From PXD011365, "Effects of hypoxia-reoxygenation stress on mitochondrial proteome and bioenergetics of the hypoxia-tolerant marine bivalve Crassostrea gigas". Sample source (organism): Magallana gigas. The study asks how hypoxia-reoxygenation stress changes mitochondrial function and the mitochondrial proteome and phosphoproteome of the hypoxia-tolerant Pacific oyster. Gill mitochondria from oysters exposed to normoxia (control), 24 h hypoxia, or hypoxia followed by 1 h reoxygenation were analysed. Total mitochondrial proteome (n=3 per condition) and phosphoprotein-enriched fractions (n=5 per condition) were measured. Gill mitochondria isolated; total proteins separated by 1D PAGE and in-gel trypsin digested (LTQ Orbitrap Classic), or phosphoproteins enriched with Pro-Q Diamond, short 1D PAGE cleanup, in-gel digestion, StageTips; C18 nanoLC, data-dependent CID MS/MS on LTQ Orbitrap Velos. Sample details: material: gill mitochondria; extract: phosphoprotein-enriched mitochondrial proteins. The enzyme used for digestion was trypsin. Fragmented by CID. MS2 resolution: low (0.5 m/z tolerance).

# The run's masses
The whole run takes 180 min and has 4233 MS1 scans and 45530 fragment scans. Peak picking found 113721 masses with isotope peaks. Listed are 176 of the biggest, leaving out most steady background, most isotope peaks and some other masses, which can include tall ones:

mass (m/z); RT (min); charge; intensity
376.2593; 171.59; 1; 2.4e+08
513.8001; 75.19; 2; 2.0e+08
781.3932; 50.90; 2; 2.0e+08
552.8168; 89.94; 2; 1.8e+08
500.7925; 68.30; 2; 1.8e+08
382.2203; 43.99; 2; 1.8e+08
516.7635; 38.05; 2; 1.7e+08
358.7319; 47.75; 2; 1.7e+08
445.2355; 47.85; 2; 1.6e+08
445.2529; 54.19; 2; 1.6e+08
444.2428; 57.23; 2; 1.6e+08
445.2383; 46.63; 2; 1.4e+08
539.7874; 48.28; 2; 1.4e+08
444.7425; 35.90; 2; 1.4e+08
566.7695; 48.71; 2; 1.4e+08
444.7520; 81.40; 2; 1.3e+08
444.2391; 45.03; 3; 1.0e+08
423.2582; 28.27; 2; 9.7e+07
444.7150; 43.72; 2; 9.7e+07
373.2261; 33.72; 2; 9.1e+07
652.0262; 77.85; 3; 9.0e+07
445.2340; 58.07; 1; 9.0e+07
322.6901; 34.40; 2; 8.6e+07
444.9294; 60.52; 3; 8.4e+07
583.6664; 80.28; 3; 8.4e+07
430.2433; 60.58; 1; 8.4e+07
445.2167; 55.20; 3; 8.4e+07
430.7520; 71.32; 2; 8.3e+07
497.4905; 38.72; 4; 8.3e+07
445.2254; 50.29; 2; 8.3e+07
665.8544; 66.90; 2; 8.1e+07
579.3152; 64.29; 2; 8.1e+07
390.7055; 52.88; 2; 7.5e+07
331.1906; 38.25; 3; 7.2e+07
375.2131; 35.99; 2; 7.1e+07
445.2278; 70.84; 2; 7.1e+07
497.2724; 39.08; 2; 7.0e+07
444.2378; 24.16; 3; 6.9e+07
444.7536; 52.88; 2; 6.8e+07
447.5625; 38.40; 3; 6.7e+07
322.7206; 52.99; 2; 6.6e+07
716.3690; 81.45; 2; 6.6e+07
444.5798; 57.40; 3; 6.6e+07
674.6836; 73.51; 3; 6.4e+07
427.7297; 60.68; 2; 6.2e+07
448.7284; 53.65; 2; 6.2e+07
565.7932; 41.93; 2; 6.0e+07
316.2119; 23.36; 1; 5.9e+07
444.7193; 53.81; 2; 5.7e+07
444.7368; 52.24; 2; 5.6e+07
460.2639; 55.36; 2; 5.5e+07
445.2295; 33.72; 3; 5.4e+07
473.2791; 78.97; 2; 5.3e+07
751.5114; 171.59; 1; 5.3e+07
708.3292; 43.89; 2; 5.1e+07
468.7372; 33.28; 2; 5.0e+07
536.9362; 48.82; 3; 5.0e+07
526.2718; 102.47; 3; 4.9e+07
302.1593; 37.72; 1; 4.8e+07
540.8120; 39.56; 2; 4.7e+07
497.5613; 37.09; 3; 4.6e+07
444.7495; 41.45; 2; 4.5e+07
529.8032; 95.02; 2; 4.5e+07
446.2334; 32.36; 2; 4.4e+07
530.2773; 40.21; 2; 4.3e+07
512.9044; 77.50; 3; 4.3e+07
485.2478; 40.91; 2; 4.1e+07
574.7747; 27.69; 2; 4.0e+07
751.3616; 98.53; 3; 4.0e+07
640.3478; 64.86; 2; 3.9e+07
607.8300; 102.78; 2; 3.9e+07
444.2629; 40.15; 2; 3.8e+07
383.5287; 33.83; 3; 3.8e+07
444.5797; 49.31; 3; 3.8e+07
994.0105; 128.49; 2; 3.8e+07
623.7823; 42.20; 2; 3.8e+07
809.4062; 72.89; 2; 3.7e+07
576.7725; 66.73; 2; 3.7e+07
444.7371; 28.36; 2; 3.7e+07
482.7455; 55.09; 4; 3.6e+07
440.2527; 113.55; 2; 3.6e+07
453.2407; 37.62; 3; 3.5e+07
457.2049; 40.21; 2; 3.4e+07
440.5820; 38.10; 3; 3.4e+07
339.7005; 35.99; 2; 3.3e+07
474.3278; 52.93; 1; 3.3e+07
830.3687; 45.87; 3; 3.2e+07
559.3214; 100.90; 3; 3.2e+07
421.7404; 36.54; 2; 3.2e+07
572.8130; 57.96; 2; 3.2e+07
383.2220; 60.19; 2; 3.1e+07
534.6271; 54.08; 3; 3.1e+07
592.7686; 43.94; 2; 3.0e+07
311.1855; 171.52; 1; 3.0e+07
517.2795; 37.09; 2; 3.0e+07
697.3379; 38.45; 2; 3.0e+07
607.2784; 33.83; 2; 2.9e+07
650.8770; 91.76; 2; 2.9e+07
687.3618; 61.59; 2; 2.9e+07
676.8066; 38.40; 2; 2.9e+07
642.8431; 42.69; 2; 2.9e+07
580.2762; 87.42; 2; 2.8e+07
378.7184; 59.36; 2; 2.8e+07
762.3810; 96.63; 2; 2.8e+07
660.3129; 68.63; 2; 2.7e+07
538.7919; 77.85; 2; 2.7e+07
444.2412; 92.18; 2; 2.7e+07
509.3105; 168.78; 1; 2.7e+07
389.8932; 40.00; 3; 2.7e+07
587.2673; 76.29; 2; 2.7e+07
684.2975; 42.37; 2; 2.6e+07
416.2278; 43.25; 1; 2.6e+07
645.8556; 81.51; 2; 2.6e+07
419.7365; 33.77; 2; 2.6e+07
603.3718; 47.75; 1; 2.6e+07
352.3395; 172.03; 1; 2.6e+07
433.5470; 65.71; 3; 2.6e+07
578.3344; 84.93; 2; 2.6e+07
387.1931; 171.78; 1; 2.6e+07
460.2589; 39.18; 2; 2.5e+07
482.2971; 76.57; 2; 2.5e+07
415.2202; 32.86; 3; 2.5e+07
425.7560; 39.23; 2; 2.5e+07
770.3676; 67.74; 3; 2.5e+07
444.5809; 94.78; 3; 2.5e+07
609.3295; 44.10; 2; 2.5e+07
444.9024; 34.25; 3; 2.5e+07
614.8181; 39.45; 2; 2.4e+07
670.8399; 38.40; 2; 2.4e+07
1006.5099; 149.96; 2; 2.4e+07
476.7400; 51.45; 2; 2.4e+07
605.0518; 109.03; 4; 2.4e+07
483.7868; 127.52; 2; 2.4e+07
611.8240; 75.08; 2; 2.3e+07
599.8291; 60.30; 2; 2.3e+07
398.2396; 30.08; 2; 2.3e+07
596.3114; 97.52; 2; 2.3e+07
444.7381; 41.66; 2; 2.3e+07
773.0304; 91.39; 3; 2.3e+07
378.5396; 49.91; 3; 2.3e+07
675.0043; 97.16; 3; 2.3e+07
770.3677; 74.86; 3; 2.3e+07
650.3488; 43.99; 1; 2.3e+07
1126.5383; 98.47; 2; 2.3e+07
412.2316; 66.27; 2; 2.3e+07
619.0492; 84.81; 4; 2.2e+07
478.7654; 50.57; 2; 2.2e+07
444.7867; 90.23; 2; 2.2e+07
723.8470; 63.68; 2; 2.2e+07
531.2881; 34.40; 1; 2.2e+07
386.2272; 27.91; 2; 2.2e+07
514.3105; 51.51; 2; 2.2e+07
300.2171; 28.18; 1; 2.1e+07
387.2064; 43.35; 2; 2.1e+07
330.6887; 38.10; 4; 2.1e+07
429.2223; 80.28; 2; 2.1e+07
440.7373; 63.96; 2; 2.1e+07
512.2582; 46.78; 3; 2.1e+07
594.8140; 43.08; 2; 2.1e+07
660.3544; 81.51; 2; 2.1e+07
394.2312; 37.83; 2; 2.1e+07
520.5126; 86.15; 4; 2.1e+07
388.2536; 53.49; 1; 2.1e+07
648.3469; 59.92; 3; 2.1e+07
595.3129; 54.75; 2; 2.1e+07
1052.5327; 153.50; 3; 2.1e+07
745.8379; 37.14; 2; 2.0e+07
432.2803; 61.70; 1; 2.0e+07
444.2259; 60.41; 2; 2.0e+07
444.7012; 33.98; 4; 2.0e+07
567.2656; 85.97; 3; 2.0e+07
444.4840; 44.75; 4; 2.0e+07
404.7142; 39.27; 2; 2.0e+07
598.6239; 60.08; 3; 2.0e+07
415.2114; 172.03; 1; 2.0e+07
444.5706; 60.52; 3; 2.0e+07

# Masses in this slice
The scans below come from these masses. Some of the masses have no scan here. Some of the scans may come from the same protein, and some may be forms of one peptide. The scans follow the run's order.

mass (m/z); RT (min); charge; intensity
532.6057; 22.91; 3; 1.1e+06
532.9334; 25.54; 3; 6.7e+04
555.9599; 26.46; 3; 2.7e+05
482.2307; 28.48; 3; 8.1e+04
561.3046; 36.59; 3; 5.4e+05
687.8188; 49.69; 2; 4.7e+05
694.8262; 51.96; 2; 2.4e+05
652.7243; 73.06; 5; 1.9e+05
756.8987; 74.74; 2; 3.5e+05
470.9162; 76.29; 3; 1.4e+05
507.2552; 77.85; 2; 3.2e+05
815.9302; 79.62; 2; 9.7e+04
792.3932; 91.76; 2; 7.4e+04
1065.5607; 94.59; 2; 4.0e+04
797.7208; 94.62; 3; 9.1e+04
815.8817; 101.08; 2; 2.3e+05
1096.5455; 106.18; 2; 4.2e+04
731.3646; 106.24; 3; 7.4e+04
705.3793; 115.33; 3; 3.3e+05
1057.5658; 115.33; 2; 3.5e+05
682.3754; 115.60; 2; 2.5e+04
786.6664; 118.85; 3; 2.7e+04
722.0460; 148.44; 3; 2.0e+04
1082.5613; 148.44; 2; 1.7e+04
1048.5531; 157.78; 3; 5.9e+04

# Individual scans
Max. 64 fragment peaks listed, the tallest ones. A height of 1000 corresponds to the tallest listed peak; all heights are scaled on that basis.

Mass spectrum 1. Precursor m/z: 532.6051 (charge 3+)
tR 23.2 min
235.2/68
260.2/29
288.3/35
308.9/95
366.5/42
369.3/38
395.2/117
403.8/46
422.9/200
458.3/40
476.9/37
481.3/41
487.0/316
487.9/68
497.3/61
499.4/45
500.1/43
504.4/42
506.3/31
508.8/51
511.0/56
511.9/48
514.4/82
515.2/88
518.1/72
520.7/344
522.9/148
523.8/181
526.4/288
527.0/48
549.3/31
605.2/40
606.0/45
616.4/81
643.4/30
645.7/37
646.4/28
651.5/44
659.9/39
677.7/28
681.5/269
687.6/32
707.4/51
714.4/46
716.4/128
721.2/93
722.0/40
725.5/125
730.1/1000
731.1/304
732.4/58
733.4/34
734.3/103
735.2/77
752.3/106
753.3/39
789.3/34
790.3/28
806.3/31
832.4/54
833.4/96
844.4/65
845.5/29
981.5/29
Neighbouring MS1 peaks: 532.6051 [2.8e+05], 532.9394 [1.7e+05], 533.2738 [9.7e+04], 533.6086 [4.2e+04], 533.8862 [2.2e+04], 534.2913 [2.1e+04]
Candidate sequences:
- HPAETSELDNNKLK, probability 0.99
Annotation: 730.1 = y13(2+), 487.0 = y13(3+) or y8(2+), 681.5 = y12(2+), 422.9 = y7(2+), 716.4 = b13-H2O(2+), 725.5 = b13(2+), 752.3 = b7, 734.3 = b7-H2O, 308.9 = y5(2+), 721.2 = y13-H2O(2+), 616.4 = y5, 235.2 = b2, 844.4 = y7, 753.3 = b7 isotope, 260.2 = y2, 845.5 = y7 isotope

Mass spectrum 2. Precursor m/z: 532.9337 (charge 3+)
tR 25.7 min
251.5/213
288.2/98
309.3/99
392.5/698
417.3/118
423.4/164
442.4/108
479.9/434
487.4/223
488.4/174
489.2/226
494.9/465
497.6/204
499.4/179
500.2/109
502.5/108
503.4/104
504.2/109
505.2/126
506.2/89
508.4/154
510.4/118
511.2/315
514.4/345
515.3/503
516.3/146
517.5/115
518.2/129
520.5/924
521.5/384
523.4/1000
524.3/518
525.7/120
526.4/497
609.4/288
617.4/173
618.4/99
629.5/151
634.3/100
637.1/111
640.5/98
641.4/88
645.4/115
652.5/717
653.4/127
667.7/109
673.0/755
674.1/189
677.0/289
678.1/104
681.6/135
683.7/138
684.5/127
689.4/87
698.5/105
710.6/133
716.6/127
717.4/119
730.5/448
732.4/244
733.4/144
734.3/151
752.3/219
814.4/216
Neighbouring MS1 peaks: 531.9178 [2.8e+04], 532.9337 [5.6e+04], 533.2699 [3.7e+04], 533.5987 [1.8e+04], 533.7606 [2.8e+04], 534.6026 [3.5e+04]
Candidate sequences:
- HPAETSELDN(deam)NKLK, probability 0.55
- HPAETSELDNN(deam)KLK, probability 0.40
Annotation under the best match: 730.5 = y13(2+), 732.4 = y6, 752.3 = b7, 617.4 = y5, 423.4 = y7(2+), 733.4 = y6 isotope, 502.5 = y4

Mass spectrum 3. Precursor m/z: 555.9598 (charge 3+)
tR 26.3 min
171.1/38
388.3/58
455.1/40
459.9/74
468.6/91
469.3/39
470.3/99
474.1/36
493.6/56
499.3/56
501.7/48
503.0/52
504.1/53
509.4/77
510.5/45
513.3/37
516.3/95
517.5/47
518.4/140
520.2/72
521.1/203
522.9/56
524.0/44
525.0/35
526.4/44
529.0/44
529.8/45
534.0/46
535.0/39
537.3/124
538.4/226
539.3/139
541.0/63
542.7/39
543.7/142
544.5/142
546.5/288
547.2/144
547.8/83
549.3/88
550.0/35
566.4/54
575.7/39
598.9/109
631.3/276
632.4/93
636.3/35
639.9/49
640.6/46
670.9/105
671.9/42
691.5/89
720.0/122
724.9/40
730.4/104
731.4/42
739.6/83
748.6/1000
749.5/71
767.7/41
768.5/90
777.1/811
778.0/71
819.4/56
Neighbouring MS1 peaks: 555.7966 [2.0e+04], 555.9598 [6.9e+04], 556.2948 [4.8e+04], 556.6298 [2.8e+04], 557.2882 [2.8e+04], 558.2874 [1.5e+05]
Candidate sequences:
- LGGGGKPPGSQVDQGGVR, probability 0.99
Annotation: 748.6 = y16(2+), 777.1 = y17(2+), 631.3 = y6, 518.4 = b12(2+) or y17(3+), 720.0 = y15(2+), 598.9 = y12(2+), 730.4 = y7, 470.3 = b6, 516.3 = y5, 632.4 = y6 isotope, 468.6 = b11(2+), 691.5 = y14(2+), 549.3 = b7-H2O, 739.6 = y16-H2O(2+), 388.3 = y4, 639.9 = b14(2+), 731.4 = y7 isotope, 171.1 = b2

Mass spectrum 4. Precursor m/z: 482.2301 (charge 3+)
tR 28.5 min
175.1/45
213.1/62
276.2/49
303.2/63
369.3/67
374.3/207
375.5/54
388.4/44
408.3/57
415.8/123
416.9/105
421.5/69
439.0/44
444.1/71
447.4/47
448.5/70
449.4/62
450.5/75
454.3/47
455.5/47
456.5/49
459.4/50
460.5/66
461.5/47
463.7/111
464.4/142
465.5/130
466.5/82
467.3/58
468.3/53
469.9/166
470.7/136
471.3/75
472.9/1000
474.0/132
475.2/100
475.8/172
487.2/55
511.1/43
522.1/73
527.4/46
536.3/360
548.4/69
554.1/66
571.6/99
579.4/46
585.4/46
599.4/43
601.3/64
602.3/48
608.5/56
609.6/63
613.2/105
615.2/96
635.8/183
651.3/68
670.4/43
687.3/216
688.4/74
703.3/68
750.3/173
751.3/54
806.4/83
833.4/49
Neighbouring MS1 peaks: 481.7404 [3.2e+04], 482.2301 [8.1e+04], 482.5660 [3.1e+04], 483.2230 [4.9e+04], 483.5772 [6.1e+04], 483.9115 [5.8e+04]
Candidate sequences:
- AHSSMVGC(cam)QLAQR, probability 0.99
Annotation: 536.3 = b10(2+), 687.3 = y12(2+), 374.3 = y3, 635.8 = b12(2+), 415.8 = b8(2+), 613.2 = b6, 571.6 = b11(2+), 615.2 = y5, 303.2 = y2, 487.2 = y4, 175.1 = y1

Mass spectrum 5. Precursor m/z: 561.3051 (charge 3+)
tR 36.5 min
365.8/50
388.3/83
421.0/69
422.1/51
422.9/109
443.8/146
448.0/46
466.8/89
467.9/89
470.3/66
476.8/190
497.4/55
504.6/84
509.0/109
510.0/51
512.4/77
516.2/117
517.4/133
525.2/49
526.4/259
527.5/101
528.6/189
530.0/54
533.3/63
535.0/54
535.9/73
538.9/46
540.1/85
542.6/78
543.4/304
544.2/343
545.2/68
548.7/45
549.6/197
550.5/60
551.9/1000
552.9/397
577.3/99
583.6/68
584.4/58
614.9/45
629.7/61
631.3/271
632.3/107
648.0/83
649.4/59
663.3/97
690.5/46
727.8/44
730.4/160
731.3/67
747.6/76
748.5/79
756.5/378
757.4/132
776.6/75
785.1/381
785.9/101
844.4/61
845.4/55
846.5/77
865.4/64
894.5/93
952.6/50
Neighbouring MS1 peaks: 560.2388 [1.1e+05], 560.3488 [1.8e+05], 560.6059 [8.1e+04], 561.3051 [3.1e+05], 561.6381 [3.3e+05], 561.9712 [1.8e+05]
Candidate sequences:
- LGGGGKPLGSQVDQGGVR, probability 0.90
Annotation: 785.1 = y17(2+), 756.5 = y16(2+), 631.3 = y6, 526.4 = b12(2+), 476.8 = b11(2+), 730.4 = y7, 517.4 = b12-H2O(2+), 516.2 = y5, 632.3 = y6 isotope, 663.3 = b8-NH3, 467.9 = b11-H2O(2+), 466.8 = y14(3+), 388.3 = y4, 648.0 = b14(2+), 731.3 = y7 isotope, 470.3 = b6, 952.6 = b11

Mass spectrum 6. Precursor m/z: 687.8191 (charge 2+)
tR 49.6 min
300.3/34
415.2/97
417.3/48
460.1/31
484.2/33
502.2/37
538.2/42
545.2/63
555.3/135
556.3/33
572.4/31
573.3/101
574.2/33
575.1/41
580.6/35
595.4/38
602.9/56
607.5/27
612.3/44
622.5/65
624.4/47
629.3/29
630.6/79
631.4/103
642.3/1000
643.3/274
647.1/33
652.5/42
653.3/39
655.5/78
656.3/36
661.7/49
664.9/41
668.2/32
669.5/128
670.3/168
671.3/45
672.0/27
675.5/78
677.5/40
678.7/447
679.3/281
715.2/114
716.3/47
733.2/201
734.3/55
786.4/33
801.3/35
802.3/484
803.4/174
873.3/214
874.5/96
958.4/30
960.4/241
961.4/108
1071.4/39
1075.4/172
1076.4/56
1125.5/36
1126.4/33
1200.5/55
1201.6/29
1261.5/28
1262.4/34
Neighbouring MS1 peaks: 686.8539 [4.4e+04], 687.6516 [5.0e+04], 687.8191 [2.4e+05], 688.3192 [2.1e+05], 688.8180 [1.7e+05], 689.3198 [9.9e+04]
Candidate sequences:
- IGEDSAC(cam)PQLER, probability 0.99
Annotation: 642.3 = y5, 802.3 = y6, 678.7 = prec-H2O(2+), 643.3 = y5 isotope, 960.4 = y8, 873.3 = y7, 733.2 = b7, 803.4 = y6 isotope, 1075.4 = y9, 555.3 = b6-H2O, 715.2 = b7-H2O, 961.4 = y8 isotope, 631.4 = y11(2+), 573.3 = b6, 415.2 = b4, 874.5 = y7 isotope, 545.2 = y4, 602.9 = y10(2+), 1076.4 = y9 isotope, 1200.5 = b11, 734.3 = b7 isotope, 417.3 = y3, 716.3 = b7-H2O isotope, 624.4 = y5-H2O, 538.2 = y9(2+), 1071.4 = b10, 502.2 = b5, 574.2 = b6 isotope, 556.3 = b6-H2O isotope, 484.2 = b5-H2O, 958.4 = b9, 1201.6 = b11 isotope, 1261.5 = y11

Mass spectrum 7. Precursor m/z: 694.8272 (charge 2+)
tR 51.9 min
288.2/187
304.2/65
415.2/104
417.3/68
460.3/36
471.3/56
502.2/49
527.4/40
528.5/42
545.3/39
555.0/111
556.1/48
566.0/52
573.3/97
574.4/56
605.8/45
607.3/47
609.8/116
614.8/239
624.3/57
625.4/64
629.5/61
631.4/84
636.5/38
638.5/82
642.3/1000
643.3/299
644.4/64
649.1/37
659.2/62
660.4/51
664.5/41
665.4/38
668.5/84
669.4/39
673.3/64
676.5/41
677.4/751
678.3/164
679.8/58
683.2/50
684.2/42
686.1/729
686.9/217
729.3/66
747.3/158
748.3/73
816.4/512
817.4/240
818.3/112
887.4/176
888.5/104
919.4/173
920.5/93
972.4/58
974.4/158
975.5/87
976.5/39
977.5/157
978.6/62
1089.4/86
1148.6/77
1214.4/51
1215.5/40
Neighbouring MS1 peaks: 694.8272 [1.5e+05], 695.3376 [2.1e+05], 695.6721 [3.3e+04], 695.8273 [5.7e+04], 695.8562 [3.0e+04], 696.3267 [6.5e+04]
Compared with scan 6, the neutral mass is about 14.02 Da heavier. Recurring here: scan 6's b4, b5, b6, y3 and y5. Moved by the same mass: scan 6's b7 to 747.3, b9 to 972.4, b11 to 1214.4, y6 to 816.4, y7 to 887.4.
Candidate sequences:
- IGEDSAC(pam)PQLER, probability 0.90
Annotation: 642.3 = y5, 686.1 = prec-H2O(2+), 816.4 = y6, 643.3 = y5 isotope, 817.4 = y6 isotope, 887.4 = y7, 747.3 = b7, 974.4 = y8, 609.8 = y10(2+), 888.5 = y7 isotope, 415.2 = b4, 573.3 = b6, 975.5 = y8 isotope, 1089.4 = y9, 638.5 = y11(2+), 748.3 = b7 isotope, 417.3 = y3, 729.3 = b7-H2O, 304.2 = y2, 625.4 = y5-NH3, 972.4 = b9, 624.3 = y5-H2O, 1214.4 = b11, 502.2 = b5, 527.4 = y4-H2O, 1215.5 = b11 isotope

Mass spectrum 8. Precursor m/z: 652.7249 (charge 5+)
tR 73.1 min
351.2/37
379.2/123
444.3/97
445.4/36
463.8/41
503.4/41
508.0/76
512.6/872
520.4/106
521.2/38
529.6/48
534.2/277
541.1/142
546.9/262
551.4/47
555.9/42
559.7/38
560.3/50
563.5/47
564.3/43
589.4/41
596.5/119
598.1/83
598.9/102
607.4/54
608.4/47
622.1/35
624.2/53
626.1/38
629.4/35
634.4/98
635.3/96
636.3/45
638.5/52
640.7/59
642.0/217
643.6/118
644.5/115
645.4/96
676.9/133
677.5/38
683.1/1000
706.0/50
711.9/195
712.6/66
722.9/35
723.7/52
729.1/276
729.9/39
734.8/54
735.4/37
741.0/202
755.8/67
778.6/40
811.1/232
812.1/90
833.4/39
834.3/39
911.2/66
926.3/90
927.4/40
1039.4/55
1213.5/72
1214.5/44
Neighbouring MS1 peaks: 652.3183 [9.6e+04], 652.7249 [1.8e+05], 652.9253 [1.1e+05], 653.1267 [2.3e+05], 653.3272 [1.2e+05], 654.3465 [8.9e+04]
Candidate sequences:
- KMMEEYNISSPQTVPATGPHGMVNKGDVLK as its M+1 isotope, probability 0.65
- none of these, probability 0.35
Annotation: 683.1 = y20(3+), 811.1 = y16(2+), 741.0 = y22(3+), 711.9 = y21(3+), 541.1 = y16(3+), 520.4 = b8(2+) or b4, 926.3 = b7, 1213.5 = b10, 911.2 = y18(2+), 1039.4 = b8, 1214.5 = b10 isotope, 927.4 = b7 isotope

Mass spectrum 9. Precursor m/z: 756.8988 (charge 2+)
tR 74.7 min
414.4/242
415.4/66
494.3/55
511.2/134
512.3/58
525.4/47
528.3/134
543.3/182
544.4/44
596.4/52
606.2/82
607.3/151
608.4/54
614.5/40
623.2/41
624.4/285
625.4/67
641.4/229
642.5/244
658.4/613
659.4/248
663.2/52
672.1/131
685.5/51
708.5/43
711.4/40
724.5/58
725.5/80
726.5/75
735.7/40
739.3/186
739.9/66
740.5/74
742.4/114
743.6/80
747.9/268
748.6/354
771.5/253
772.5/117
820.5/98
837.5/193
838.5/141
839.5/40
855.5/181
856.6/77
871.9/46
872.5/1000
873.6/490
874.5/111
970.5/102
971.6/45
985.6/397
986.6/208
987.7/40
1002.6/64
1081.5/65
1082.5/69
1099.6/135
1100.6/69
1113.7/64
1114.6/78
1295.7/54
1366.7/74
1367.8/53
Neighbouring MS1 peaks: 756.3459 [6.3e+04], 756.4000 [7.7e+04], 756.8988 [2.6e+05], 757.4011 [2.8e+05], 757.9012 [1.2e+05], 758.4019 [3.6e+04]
Candidate sequences:
- GIDNQITIDEPVAK, probability 0.99
Annotation: 872.5 = y8, 658.4 = y6, 873.6 = y8 isotope, 985.6 = y9, 624.4 = b6-NH3, 747.9 = prec-H2O(2+), 771.5 = y7, 659.4 = y6 isotope, 414.4 = y4, 641.4 = b6, 986.6 = y9 isotope, 837.5 = b8-H2O, 543.3 = y5, 855.5 = b8, 1099.6 = b10, 511.2 = b5-NH3, 528.3 = b5, 672.1 = y12(2+), 772.5 = y7 isotope, 742.4 = b7, 970.5 = b9, 725.5 = b7-NH3, 856.6 = b8 isotope, 1366.7 = b13, 1100.6 = b10 isotope, 1082.5 = b10-NH3, 625.4 = b6-NH3 isotope, 415.4 = y4 isotope, 1081.5 = b10-H2O, 1113.7 = y10, 724.5 = b7-H2O, 512.3 = b5-NH3 isotope, 1295.7 = b12, 1367.8 = b13 isotope, 525.4 = y5-H2O, 971.6 = b9 isotope, 544.4 = y5 isotope, 614.5 = y11(2+)

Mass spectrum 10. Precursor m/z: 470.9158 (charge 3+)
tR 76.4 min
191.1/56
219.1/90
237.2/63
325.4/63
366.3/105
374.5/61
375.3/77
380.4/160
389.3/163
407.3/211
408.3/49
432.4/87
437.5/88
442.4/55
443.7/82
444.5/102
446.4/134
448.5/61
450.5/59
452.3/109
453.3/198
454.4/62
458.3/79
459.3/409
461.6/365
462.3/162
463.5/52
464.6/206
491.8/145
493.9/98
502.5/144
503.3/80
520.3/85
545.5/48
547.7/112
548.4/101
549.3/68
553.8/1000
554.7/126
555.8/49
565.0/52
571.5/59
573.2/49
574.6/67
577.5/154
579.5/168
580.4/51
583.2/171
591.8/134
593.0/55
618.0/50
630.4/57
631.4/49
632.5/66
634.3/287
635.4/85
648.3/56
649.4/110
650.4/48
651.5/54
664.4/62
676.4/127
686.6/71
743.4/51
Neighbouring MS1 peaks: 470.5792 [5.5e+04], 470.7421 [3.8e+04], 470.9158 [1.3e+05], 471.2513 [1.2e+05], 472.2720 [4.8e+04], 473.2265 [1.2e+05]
Candidate sequences: not identified

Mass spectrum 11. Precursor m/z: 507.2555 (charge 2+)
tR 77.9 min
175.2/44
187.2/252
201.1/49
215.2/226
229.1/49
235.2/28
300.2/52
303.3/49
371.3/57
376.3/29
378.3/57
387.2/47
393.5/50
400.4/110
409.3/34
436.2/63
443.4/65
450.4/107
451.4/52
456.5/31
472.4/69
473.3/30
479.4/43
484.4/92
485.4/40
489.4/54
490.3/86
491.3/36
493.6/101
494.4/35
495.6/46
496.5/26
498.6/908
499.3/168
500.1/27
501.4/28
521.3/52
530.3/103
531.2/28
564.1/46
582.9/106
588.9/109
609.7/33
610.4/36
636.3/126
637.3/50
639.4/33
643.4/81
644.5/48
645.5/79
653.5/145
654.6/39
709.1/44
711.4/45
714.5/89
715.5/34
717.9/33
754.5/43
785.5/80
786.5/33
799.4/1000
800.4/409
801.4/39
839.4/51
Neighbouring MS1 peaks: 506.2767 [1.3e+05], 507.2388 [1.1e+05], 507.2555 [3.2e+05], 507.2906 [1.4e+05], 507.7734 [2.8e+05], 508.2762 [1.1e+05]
Candidate sequences:
- TLYDAFQR, probability 0.99
Annotation: 799.4 = y6, 498.6 = prec-H2O(2+), 800.4 = y6 isotope, 187.2 = a2, 215.2 = b2, 636.3 = y5, 400.4 = y6(2+), 450.4 = y3, 378.3 = b3, 521.3 = y4, 839.4 = b7, 637.3 = y5 isotope, 303.3 = y2, 711.4 = b6, 175.2 = y1

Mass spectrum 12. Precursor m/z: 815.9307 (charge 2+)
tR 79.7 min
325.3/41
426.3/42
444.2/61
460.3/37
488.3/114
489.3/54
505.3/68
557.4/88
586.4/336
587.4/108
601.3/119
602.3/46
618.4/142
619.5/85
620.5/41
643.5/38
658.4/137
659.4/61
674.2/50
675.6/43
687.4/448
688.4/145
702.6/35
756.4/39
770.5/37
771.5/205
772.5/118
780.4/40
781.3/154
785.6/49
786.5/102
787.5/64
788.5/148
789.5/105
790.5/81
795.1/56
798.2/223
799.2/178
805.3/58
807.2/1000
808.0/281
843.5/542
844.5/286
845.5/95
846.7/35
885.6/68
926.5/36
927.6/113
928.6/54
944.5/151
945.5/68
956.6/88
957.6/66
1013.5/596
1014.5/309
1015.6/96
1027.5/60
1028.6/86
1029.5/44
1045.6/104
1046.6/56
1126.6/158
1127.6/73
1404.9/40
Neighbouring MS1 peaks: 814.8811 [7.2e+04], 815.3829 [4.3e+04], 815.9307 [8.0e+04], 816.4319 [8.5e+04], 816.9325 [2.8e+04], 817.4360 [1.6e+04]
Candidate sequences:
- QVNYIGIGVTPEGQR, probability 0.99
Annotation: 807.2 = prec-H2O(2+), 1013.5 = y10, 843.5 = y8, 687.4 = y6, 586.4 = y5, 1014.5 = y10 isotope, 844.5 = y8 isotope, 771.5 = b7-NH3, 1126.6 = y11, 944.5 = b9, 788.5 = b7, 688.4 = y6 isotope, 618.4 = b5, 658.4 = b6-NH3, 601.3 = b5-NH3, 772.5 = b7-NH3 isotope, 488.3 = b4-NH3, 927.6 = b9-NH3, 587.4 = y5 isotope, 1045.6 = b10, 786.5 = y7, 956.6 = y9, 1028.6 = b10-NH3, 1127.6 = y11 isotope, 505.3 = b4, 945.5 = b9 isotope, 957.6 = y9 isotope, 787.5 = y7 isotope, 659.4 = b6-NH3 isotope, 1027.5 = b10-H2O, 1046.6 = b10 isotope, 489.3 = y4, 928.6 = b9-NH3 isotope, 602.3 = b5-NH3 isotope, 1029.5 = b10-NH3 isotope, 325.3 = b3-NH3, 770.5 = b7-H2O, 926.5 = b9-H2O, 702.6 = y13(2+)

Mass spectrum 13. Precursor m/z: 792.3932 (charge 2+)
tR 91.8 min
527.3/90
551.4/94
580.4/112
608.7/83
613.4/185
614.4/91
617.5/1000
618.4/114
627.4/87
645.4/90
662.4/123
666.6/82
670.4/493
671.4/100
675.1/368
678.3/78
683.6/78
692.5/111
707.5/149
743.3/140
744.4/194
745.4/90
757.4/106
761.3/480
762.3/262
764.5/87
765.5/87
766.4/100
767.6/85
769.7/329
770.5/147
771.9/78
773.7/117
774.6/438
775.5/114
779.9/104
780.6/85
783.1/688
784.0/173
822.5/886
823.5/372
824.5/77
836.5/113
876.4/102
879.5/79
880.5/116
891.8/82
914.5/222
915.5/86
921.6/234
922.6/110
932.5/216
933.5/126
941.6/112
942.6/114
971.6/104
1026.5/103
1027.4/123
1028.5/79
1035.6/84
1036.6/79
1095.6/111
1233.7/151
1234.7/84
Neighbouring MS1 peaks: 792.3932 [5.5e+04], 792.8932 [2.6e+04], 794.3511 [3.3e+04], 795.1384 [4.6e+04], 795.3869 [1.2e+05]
Candidate sequences:
- FSDPTDVNGVLAGYK as its M+1 isotope, probability 0.98
Annotation: 617.5 = y12(2+), 783.1 = prec-H2O(2+), 675.1 = y13(2+), 744.4 = b7-H2O, 1233.7 = y12, 707.5 = y7, 876.4 = b8, 551.4 = y5, 745.4 = b7-H2O isotope, 645.4 = b6-H2O, 1234.7 = y12 isotope, 1035.6 = y10

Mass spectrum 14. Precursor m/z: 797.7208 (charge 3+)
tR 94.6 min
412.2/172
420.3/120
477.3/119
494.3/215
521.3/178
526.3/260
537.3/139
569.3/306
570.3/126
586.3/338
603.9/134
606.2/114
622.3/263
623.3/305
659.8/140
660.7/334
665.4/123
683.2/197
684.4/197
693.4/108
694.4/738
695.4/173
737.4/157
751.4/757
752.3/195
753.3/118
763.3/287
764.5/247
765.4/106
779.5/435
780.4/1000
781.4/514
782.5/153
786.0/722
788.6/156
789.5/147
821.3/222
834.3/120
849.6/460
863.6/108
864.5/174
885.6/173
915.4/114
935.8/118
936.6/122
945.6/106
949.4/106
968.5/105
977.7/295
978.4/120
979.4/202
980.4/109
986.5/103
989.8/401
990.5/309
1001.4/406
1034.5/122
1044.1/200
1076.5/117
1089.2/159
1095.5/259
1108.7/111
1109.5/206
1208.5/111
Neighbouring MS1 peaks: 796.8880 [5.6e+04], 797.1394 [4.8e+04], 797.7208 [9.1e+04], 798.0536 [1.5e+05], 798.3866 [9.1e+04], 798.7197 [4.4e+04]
Candidate sequences:
- VPPSITVSPEGGYQDIETTNMR, probability 0.90
Annotation: 751.4 = y6, 694.4 = b7, 849.6 = y15(2+), 622.3 = y5, 494.3 = b5, 979.4 = y8, 752.3 = y6 isotope, 521.3 = y4, 864.5 = y7, 695.4 = b7 isotope, 885.6 = b17(2+), 420.3 = y3, 980.4 = y8 isotope, 949.4 = y17(2+), 986.5 = b19(2+)

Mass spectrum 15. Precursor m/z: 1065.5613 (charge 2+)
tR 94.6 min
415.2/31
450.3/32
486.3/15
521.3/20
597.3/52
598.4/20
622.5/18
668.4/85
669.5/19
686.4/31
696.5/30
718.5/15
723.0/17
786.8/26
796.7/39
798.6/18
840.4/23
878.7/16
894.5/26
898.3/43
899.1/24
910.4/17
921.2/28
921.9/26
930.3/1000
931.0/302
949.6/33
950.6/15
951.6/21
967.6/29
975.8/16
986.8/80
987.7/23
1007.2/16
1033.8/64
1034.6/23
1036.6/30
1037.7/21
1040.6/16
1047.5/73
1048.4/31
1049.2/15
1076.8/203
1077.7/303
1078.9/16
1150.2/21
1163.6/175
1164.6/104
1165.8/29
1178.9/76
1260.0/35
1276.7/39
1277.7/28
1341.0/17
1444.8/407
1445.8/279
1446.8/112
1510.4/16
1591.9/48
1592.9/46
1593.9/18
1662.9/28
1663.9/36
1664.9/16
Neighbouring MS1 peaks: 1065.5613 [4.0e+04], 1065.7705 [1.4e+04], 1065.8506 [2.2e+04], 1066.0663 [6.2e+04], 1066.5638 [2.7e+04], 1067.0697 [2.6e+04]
Candidate sequences:
- ASIPVAM(ox)PALSPTMTEGTIVK, probability 0.90
Annotation: 930.3 = y18(2+), 1444.8 = y14, 1445.8 = y14 isotope, 1163.6 = y11, 1164.6 = y11 isotope, 668.4 = b7-H2O, 986.8 = y19(2+), 1591.9 = y15, 1592.9 = y15 isotope, 796.7 = y15(2+), 1276.7 = y12, 1663.9 = y16 isotope, 949.6 = b10-H2O, 450.3 = b5-H2O, 686.4 = b7, 1036.6 = b11-H2O, 967.6 = b10, 1662.9 = y16, 1277.7 = y12 isotope, 1037.7 = b11-H2O isotope, 521.3 = b6-H2O, 669.5 = b7-H2O isotope, 950.6 = b10-H2O isotope

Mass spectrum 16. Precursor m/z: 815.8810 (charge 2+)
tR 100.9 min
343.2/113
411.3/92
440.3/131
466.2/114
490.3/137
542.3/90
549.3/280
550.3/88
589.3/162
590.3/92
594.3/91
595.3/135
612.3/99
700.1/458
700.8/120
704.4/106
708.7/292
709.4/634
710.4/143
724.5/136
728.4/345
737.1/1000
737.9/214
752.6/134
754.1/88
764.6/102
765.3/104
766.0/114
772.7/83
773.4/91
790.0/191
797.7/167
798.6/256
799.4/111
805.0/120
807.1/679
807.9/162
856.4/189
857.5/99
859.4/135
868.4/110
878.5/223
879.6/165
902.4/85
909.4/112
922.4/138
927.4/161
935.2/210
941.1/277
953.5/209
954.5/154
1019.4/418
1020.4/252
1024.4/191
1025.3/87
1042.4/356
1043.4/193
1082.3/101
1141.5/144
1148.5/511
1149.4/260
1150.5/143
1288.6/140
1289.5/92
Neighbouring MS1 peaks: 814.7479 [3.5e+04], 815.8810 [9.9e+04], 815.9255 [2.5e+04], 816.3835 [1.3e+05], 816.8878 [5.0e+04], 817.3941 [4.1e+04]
Candidate sequences:
- TGPNLEYQWMTYK, probability 0.99
Annotation: 737.1 = y11(2+), 807.1 = prec-H2O(2+), 1148.5 = y8, 1019.4 = y7, 728.4 = y5, 1149.4 = y8 isotope, 1020.4 = y7 isotope, 856.4 = y6, 595.3 = b6-NH3, 466.2 = b5-NH3, 765.3 = y12(2+), 857.5 = y6 isotope, 612.3 = b6, 411.3 = y3, 594.3 = b6-H2O, 542.3 = y4

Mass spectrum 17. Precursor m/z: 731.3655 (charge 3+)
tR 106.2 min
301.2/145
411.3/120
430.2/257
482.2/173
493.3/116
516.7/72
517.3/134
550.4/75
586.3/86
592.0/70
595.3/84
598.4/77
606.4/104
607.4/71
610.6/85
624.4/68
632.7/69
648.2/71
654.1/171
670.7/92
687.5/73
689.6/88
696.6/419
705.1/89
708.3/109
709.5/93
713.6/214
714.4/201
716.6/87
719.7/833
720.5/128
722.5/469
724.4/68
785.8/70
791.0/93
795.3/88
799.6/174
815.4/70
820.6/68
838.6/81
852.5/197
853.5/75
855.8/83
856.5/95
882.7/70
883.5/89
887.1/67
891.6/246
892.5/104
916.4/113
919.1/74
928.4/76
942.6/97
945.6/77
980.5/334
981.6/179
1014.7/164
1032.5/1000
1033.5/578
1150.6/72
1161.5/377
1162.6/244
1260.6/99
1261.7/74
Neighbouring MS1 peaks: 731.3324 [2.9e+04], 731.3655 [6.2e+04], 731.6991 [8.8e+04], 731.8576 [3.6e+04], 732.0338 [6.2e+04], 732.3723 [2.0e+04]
Candidate sequences:
- LTQNEDNLNGLQQELATYK, probability 0.90
Annotation: 980.5 = y8, 891.6 = b16(2+), 852.5 = y7, 981.6 = y8 isotope, 799.6 = b14(2+), 482.2 = y4, 1014.7 = b18-H2O(2+), 411.3 = y3, 670.7 = b12(2+), 689.6 = y12(2+), 586.3 = b5, 595.3 = y5, 855.8 = b15(2+), 928.4 = b8, 550.4 = b10(2+), 853.5 = y7 isotope, 1150.6 = y10, 815.4 = b7, 724.4 = y6

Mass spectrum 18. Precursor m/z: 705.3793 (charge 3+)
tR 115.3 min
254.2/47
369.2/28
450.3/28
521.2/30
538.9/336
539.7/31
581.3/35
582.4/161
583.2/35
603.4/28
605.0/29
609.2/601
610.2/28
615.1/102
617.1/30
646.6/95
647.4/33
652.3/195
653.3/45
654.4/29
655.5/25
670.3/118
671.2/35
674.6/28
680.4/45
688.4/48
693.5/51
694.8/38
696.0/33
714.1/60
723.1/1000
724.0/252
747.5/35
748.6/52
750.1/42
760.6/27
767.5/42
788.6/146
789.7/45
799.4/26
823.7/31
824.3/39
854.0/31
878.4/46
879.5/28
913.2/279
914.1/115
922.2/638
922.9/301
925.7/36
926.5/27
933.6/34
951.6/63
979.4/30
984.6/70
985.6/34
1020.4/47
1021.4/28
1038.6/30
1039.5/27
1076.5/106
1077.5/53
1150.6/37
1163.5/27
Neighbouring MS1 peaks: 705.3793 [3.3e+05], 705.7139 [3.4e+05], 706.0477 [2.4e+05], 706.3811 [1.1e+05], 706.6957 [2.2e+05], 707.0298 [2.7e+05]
Compared with scan 15, the neutral mass is about 15.99 Da lighter. Recurring here: that scan's y11. Moved by the same mass, divided by the ion's charge: scan 15's b7 to 670.3, b10 to 951.6, y15(2+) to 788.6, y18(2+) to 922.2.
Candidate sequences:
- ASIPVAMPALSPTMTEGTIVK, probability 0.99
Annotation: 723.1 = y14(2+), 922.2 = y18(2+), 538.9 = y10(2+), 913.2 = y18-H2O(2+), 652.3 = b7-H2O, 582.4 = y11(2+), 788.6 = y15(2+), 670.3 = b7, 1076.5 = y10, 984.6 = b20(2+), 951.6 = b10, 1077.5 = y10 isotope, 653.3 = b7-H2O isotope, 767.5 = b8, 747.5 = y7, 671.2 = b7 isotope, 1038.6 = b11, 979.4 = y9, 521.2 = b6-H2O, 369.2 = b4, 450.3 = b5-H2O, 1163.5 = y11, 799.4 = b16(2+)

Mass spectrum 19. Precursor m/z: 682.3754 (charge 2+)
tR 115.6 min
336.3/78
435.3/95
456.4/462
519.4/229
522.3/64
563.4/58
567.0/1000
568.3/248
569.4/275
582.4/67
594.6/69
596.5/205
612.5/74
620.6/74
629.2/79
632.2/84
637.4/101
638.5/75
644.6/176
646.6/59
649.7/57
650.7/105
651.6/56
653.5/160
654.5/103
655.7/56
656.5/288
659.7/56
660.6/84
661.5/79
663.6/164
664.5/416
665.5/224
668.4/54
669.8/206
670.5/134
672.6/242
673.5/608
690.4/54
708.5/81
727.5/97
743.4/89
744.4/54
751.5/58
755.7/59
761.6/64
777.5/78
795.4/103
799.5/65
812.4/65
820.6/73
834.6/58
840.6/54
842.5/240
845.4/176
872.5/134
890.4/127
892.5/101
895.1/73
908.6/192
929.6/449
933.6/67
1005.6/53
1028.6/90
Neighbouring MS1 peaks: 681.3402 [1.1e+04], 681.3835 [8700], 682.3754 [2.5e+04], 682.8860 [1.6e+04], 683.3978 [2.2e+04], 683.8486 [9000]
Candidate sequences:
- TAYVSWSLPALR, probability 0.90
Annotation: 673.5 = prec-H2O(2+), 456.4 = y4, 929.6 = y8, 656.5 = y6, 569.4 = y5, 842.5 = y7, 596.5 = y10(2+), 908.6 = b8, 890.4 = b8-H2O, 795.4 = b7, 435.3 = b4, 1028.6 = y9, 708.5 = b6, 777.5 = b7-H2O, 336.3 = b3, 522.3 = b5, 690.4 = b6-H2O, 1005.6 = b9

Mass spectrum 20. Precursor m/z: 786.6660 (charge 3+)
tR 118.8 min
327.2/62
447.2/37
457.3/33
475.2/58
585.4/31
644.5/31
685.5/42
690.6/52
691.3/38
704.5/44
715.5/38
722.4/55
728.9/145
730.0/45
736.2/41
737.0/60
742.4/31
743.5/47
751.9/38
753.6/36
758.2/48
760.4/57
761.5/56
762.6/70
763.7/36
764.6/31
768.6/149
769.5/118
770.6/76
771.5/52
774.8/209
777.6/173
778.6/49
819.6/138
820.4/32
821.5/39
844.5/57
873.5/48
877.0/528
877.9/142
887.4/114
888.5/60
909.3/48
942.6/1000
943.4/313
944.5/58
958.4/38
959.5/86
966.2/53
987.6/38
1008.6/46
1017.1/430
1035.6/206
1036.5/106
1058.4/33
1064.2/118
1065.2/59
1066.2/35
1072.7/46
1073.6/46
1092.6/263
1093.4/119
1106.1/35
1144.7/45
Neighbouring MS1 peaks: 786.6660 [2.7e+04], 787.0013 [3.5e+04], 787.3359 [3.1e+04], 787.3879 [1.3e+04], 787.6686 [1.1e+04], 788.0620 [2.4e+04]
Candidate sequences:
- SSGGWMDDDDDEVKFLEQER, probability 0.99
Annotation: 942.6 = y15(2+), 877.0 = y14(2+), 1092.6 = y18(2+) or b19(2+), 1035.6 = y16(2+), 728.9 = y18(3+), 819.6 = y13(2+), 1064.2 = y17(2+), 475.2 = b5, 704.5 = y11(2+), 821.5 = y6, 457.3 = b5-H2O

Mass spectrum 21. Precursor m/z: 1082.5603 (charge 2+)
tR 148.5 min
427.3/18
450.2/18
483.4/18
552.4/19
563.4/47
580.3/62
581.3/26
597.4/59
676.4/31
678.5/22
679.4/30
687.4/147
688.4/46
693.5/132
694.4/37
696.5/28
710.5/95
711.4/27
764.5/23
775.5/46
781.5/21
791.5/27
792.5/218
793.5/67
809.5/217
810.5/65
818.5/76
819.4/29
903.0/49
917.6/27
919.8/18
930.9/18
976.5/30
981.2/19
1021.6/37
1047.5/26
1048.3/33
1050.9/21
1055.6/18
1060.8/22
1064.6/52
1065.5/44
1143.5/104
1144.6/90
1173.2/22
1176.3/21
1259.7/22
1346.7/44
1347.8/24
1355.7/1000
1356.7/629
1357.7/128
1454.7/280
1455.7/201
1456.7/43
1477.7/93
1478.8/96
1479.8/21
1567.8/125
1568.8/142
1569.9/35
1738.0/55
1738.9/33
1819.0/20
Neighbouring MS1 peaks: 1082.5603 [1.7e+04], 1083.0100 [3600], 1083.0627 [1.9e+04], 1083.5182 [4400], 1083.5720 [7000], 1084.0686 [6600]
Candidate sequences:
- NNVVGIIVPDPEVMPGWAEK, probability 0.90
Annotation: 1355.7 = y12, 1356.7 = y12 isotope, 1454.7 = y13, 792.5 = b8-NH3, 809.5 = b8, 1455.7 = y13 isotope, 687.4 = y6, 1568.8 = y14 isotope, 693.5 = b7-NH3, 1567.8 = y14, 1143.5 = y10, 1478.8 = b14 isotope, 710.5 = b7, 1477.7 = b14, 1144.6 = y10 isotope, 818.5 = y7, 793.5 = b8-NH3 isotope, 810.5 = b8 isotope, 580.3 = b6-NH3, 597.4 = b6, 1738.0 = y16, 688.4 = y6 isotope, 1346.7 = b13, 694.4 = b7-NH3 isotope, 1021.6 = b10, 1738.9 = y16 isotope, 819.4 = y7 isotope, 917.6 = y8, 711.4 = b7 isotope, 791.5 = b8-H2O, 581.3 = b6-NH3 isotope, 1347.8 = b13 isotope, 678.5 = y12(2+), 781.5 = a8, 1819.0 = y17-H2O, 427.3 = b4

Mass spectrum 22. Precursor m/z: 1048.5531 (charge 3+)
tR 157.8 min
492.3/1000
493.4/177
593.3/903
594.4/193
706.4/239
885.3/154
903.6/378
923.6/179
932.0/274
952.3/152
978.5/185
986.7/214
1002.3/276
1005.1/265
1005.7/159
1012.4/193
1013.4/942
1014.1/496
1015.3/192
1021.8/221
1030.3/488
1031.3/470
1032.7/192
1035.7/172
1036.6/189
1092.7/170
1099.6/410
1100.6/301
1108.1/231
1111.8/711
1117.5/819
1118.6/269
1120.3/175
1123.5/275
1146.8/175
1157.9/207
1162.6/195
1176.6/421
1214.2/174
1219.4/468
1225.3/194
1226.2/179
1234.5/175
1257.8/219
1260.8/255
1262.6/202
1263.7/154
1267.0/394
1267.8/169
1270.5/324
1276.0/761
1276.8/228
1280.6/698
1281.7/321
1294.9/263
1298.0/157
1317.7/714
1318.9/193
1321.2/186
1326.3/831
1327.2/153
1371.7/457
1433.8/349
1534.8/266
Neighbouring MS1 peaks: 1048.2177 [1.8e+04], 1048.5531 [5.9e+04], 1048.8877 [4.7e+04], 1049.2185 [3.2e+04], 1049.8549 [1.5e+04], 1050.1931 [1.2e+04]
Candidate sequences:
- TFEQVANITLYPELFSLENNLLTPTFK as its M+1 isotope, probability 0.90
Annotation: 492.3 = y4, 1013.4 = y17(2+), 593.3 = y5, 1326.3 = b23(2+), 1117.5 = b10, 1276.0 = b22(2+), 1280.6 = b11, 1219.4 = b21(2+), 1176.6 = y10, 1099.6 = b10-H2O, 903.6 = b8, 1281.7 = b11 isotope, 1100.6 = b10-H2O isotope, 932.0 = y16(2+), 1118.6 = b10 isotope, 1260.8 = y22-H2O(2+), 706.4 = y6, 1262.6 = b11-H2O, 1162.6 = b20(2+), 594.4 = y5 isotope, 493.4 = y4 isotope, 1234.5 = y21(2+), 1263.7 = b11-H2O isotope

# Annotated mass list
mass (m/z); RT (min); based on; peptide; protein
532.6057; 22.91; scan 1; HPAETSELDNNKLK; protein-tyrosine-phosphatase (A0A8W8J6W9)
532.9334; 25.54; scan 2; HPAETSELDN(deam)NKLK (site uncertain); protein-tyrosine-phosphatase (A0A8W8J6W9)
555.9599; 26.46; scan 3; LGGGGKPPGSQVDQGGVR; a variant or close relative of Golgi membrane protein 1 (K1R065)
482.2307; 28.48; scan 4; AHSSMVGC(cam)QLAQR; Phosphoglycerate kinase (A0A8W8L3H8)
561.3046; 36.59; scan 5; LGGGGKPLGSQVDQGGVR; Golgi membrane protein 1 (K1R065)
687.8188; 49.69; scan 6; IGEDSAC(cam)PQLER; protein-tyrosine-phosphatase (A0A8W8J6W9)
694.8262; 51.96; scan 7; IGEDSAC(pam)PQLER; protein-tyrosine-phosphatase (A0A8W8J6W9)
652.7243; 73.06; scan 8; KMMEEYNISSPQTVPATGPHGMVNKGDVLK as its M+1 isotope (uncertain); Dihydrolipoamide acetyltransferase component of pyruvate dehydrogenase complex (A0A8W8NHE3), if the peptide is right
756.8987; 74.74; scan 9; GIDNQITIDEPVAK; protein-tyrosine-phosphatase (A0A8W8J6W9)
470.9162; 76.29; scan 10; unlabelled; -
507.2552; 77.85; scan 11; TLYDAFQR; Long-chain-fatty-acid--CoA ligase (A0A8W8LNN9)
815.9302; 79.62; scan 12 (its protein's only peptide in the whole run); QVNYIGIGVTPEGQR; AD domain-containing protein (A0A8W8MDF9) (rests on one peptide)
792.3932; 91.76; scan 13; FSDPTDVNGVLAGYK as its M+1 isotope; protein-tyrosine-phosphatase (A0A8W8J6W9)
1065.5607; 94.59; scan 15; ASIPVAM(ox)PALSPTMTEGTIVK; Dihydrolipoamide acetyltransferase component of pyruvate dehydrogenase complex (A0A8W8NHE3)
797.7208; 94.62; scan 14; VPPSITVSPEGGYQDIETTNMR; Dihydrolipoamide acetyltransferase component of pyruvate dehydrogenase complex (A0A8W8NHE3)
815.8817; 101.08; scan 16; TGPNLEYQWMTYK; Long-chain-fatty-acid--CoA ligase (A0A8W8LNN9)
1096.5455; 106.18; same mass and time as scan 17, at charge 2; LTQNEDNLNGLQQELATYK; Golgi membrane protein 1 (K1R065)
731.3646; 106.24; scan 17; LTQNEDNLNGLQQELATYK; Golgi membrane protein 1 (K1R065)
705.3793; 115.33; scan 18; ASIPVAMPALSPTMTEGTIVK; Dihydrolipoamide acetyltransferase component of pyruvate dehydrogenase complex (A0A8W8NHE3)
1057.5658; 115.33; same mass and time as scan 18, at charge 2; ASIPVAMPALSPTMTEGTIVK; Dihydrolipoamide acetyltransferase component of pyruvate dehydrogenase complex (A0A8W8NHE3)
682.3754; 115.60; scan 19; TAYVSWSLPALR; protein-tyrosine-phosphatase (A0A8W8J6W9)
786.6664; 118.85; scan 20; SSGGWMDDDDDEVKFLEQER; t-SNARE coiled-coil homology domain-containing protein (A0A8W8NCD9)
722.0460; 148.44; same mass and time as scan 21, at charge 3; NNVVGIIVPDPEVMPGWAEK; Long-chain-fatty-acid--CoA ligase (A0A8W8LNN9)
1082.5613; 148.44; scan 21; NNVVGIIVPDPEVMPGWAEK; Long-chain-fatty-acid--CoA ligase (A0A8W8LNN9)
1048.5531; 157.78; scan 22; TFEQVANITLYPELFSLENNLLTPTFK as its M+1 isotope; Long-chain-fatty-acid--CoA ligase (A0A8W8LNN9)

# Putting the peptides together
- Scans 1, 2, 6, 7, 9, 13 and 19: 5 peptides of protein-tyrosine-phosphatase (A0A8W8J6W9, Magallana gigas). These scans cover residues 823-837, 1042-1053, 1238-1249, 1336-1349 and 1391-1404 of its 1678 residues.
- Scans 3, 5 and 17: 3 peptides of Golgi membrane protein 1 (CGI_10021343, K1R065, Magallana gigas) or of its close relatives.
- Scans 11, 16, 21 and 22: 4 peptides of Long-chain-fatty-acid--CoA ligase (A0A8W8LNN9, Magallana gigas). These scans cover residues 76-83, 98-110, 580-599 and 634-660 of its 683 residues.
- Scans 14, 15 and 18: 2 peptides of Dihydrolipoamide acetyltransferase component of pyruvate dehydrogenase complex (A0A8W8NHE3, Magallana gigas). These scans cover residues 48-68 and 243-264 of its 474 residues. Scan 8 may belong here too.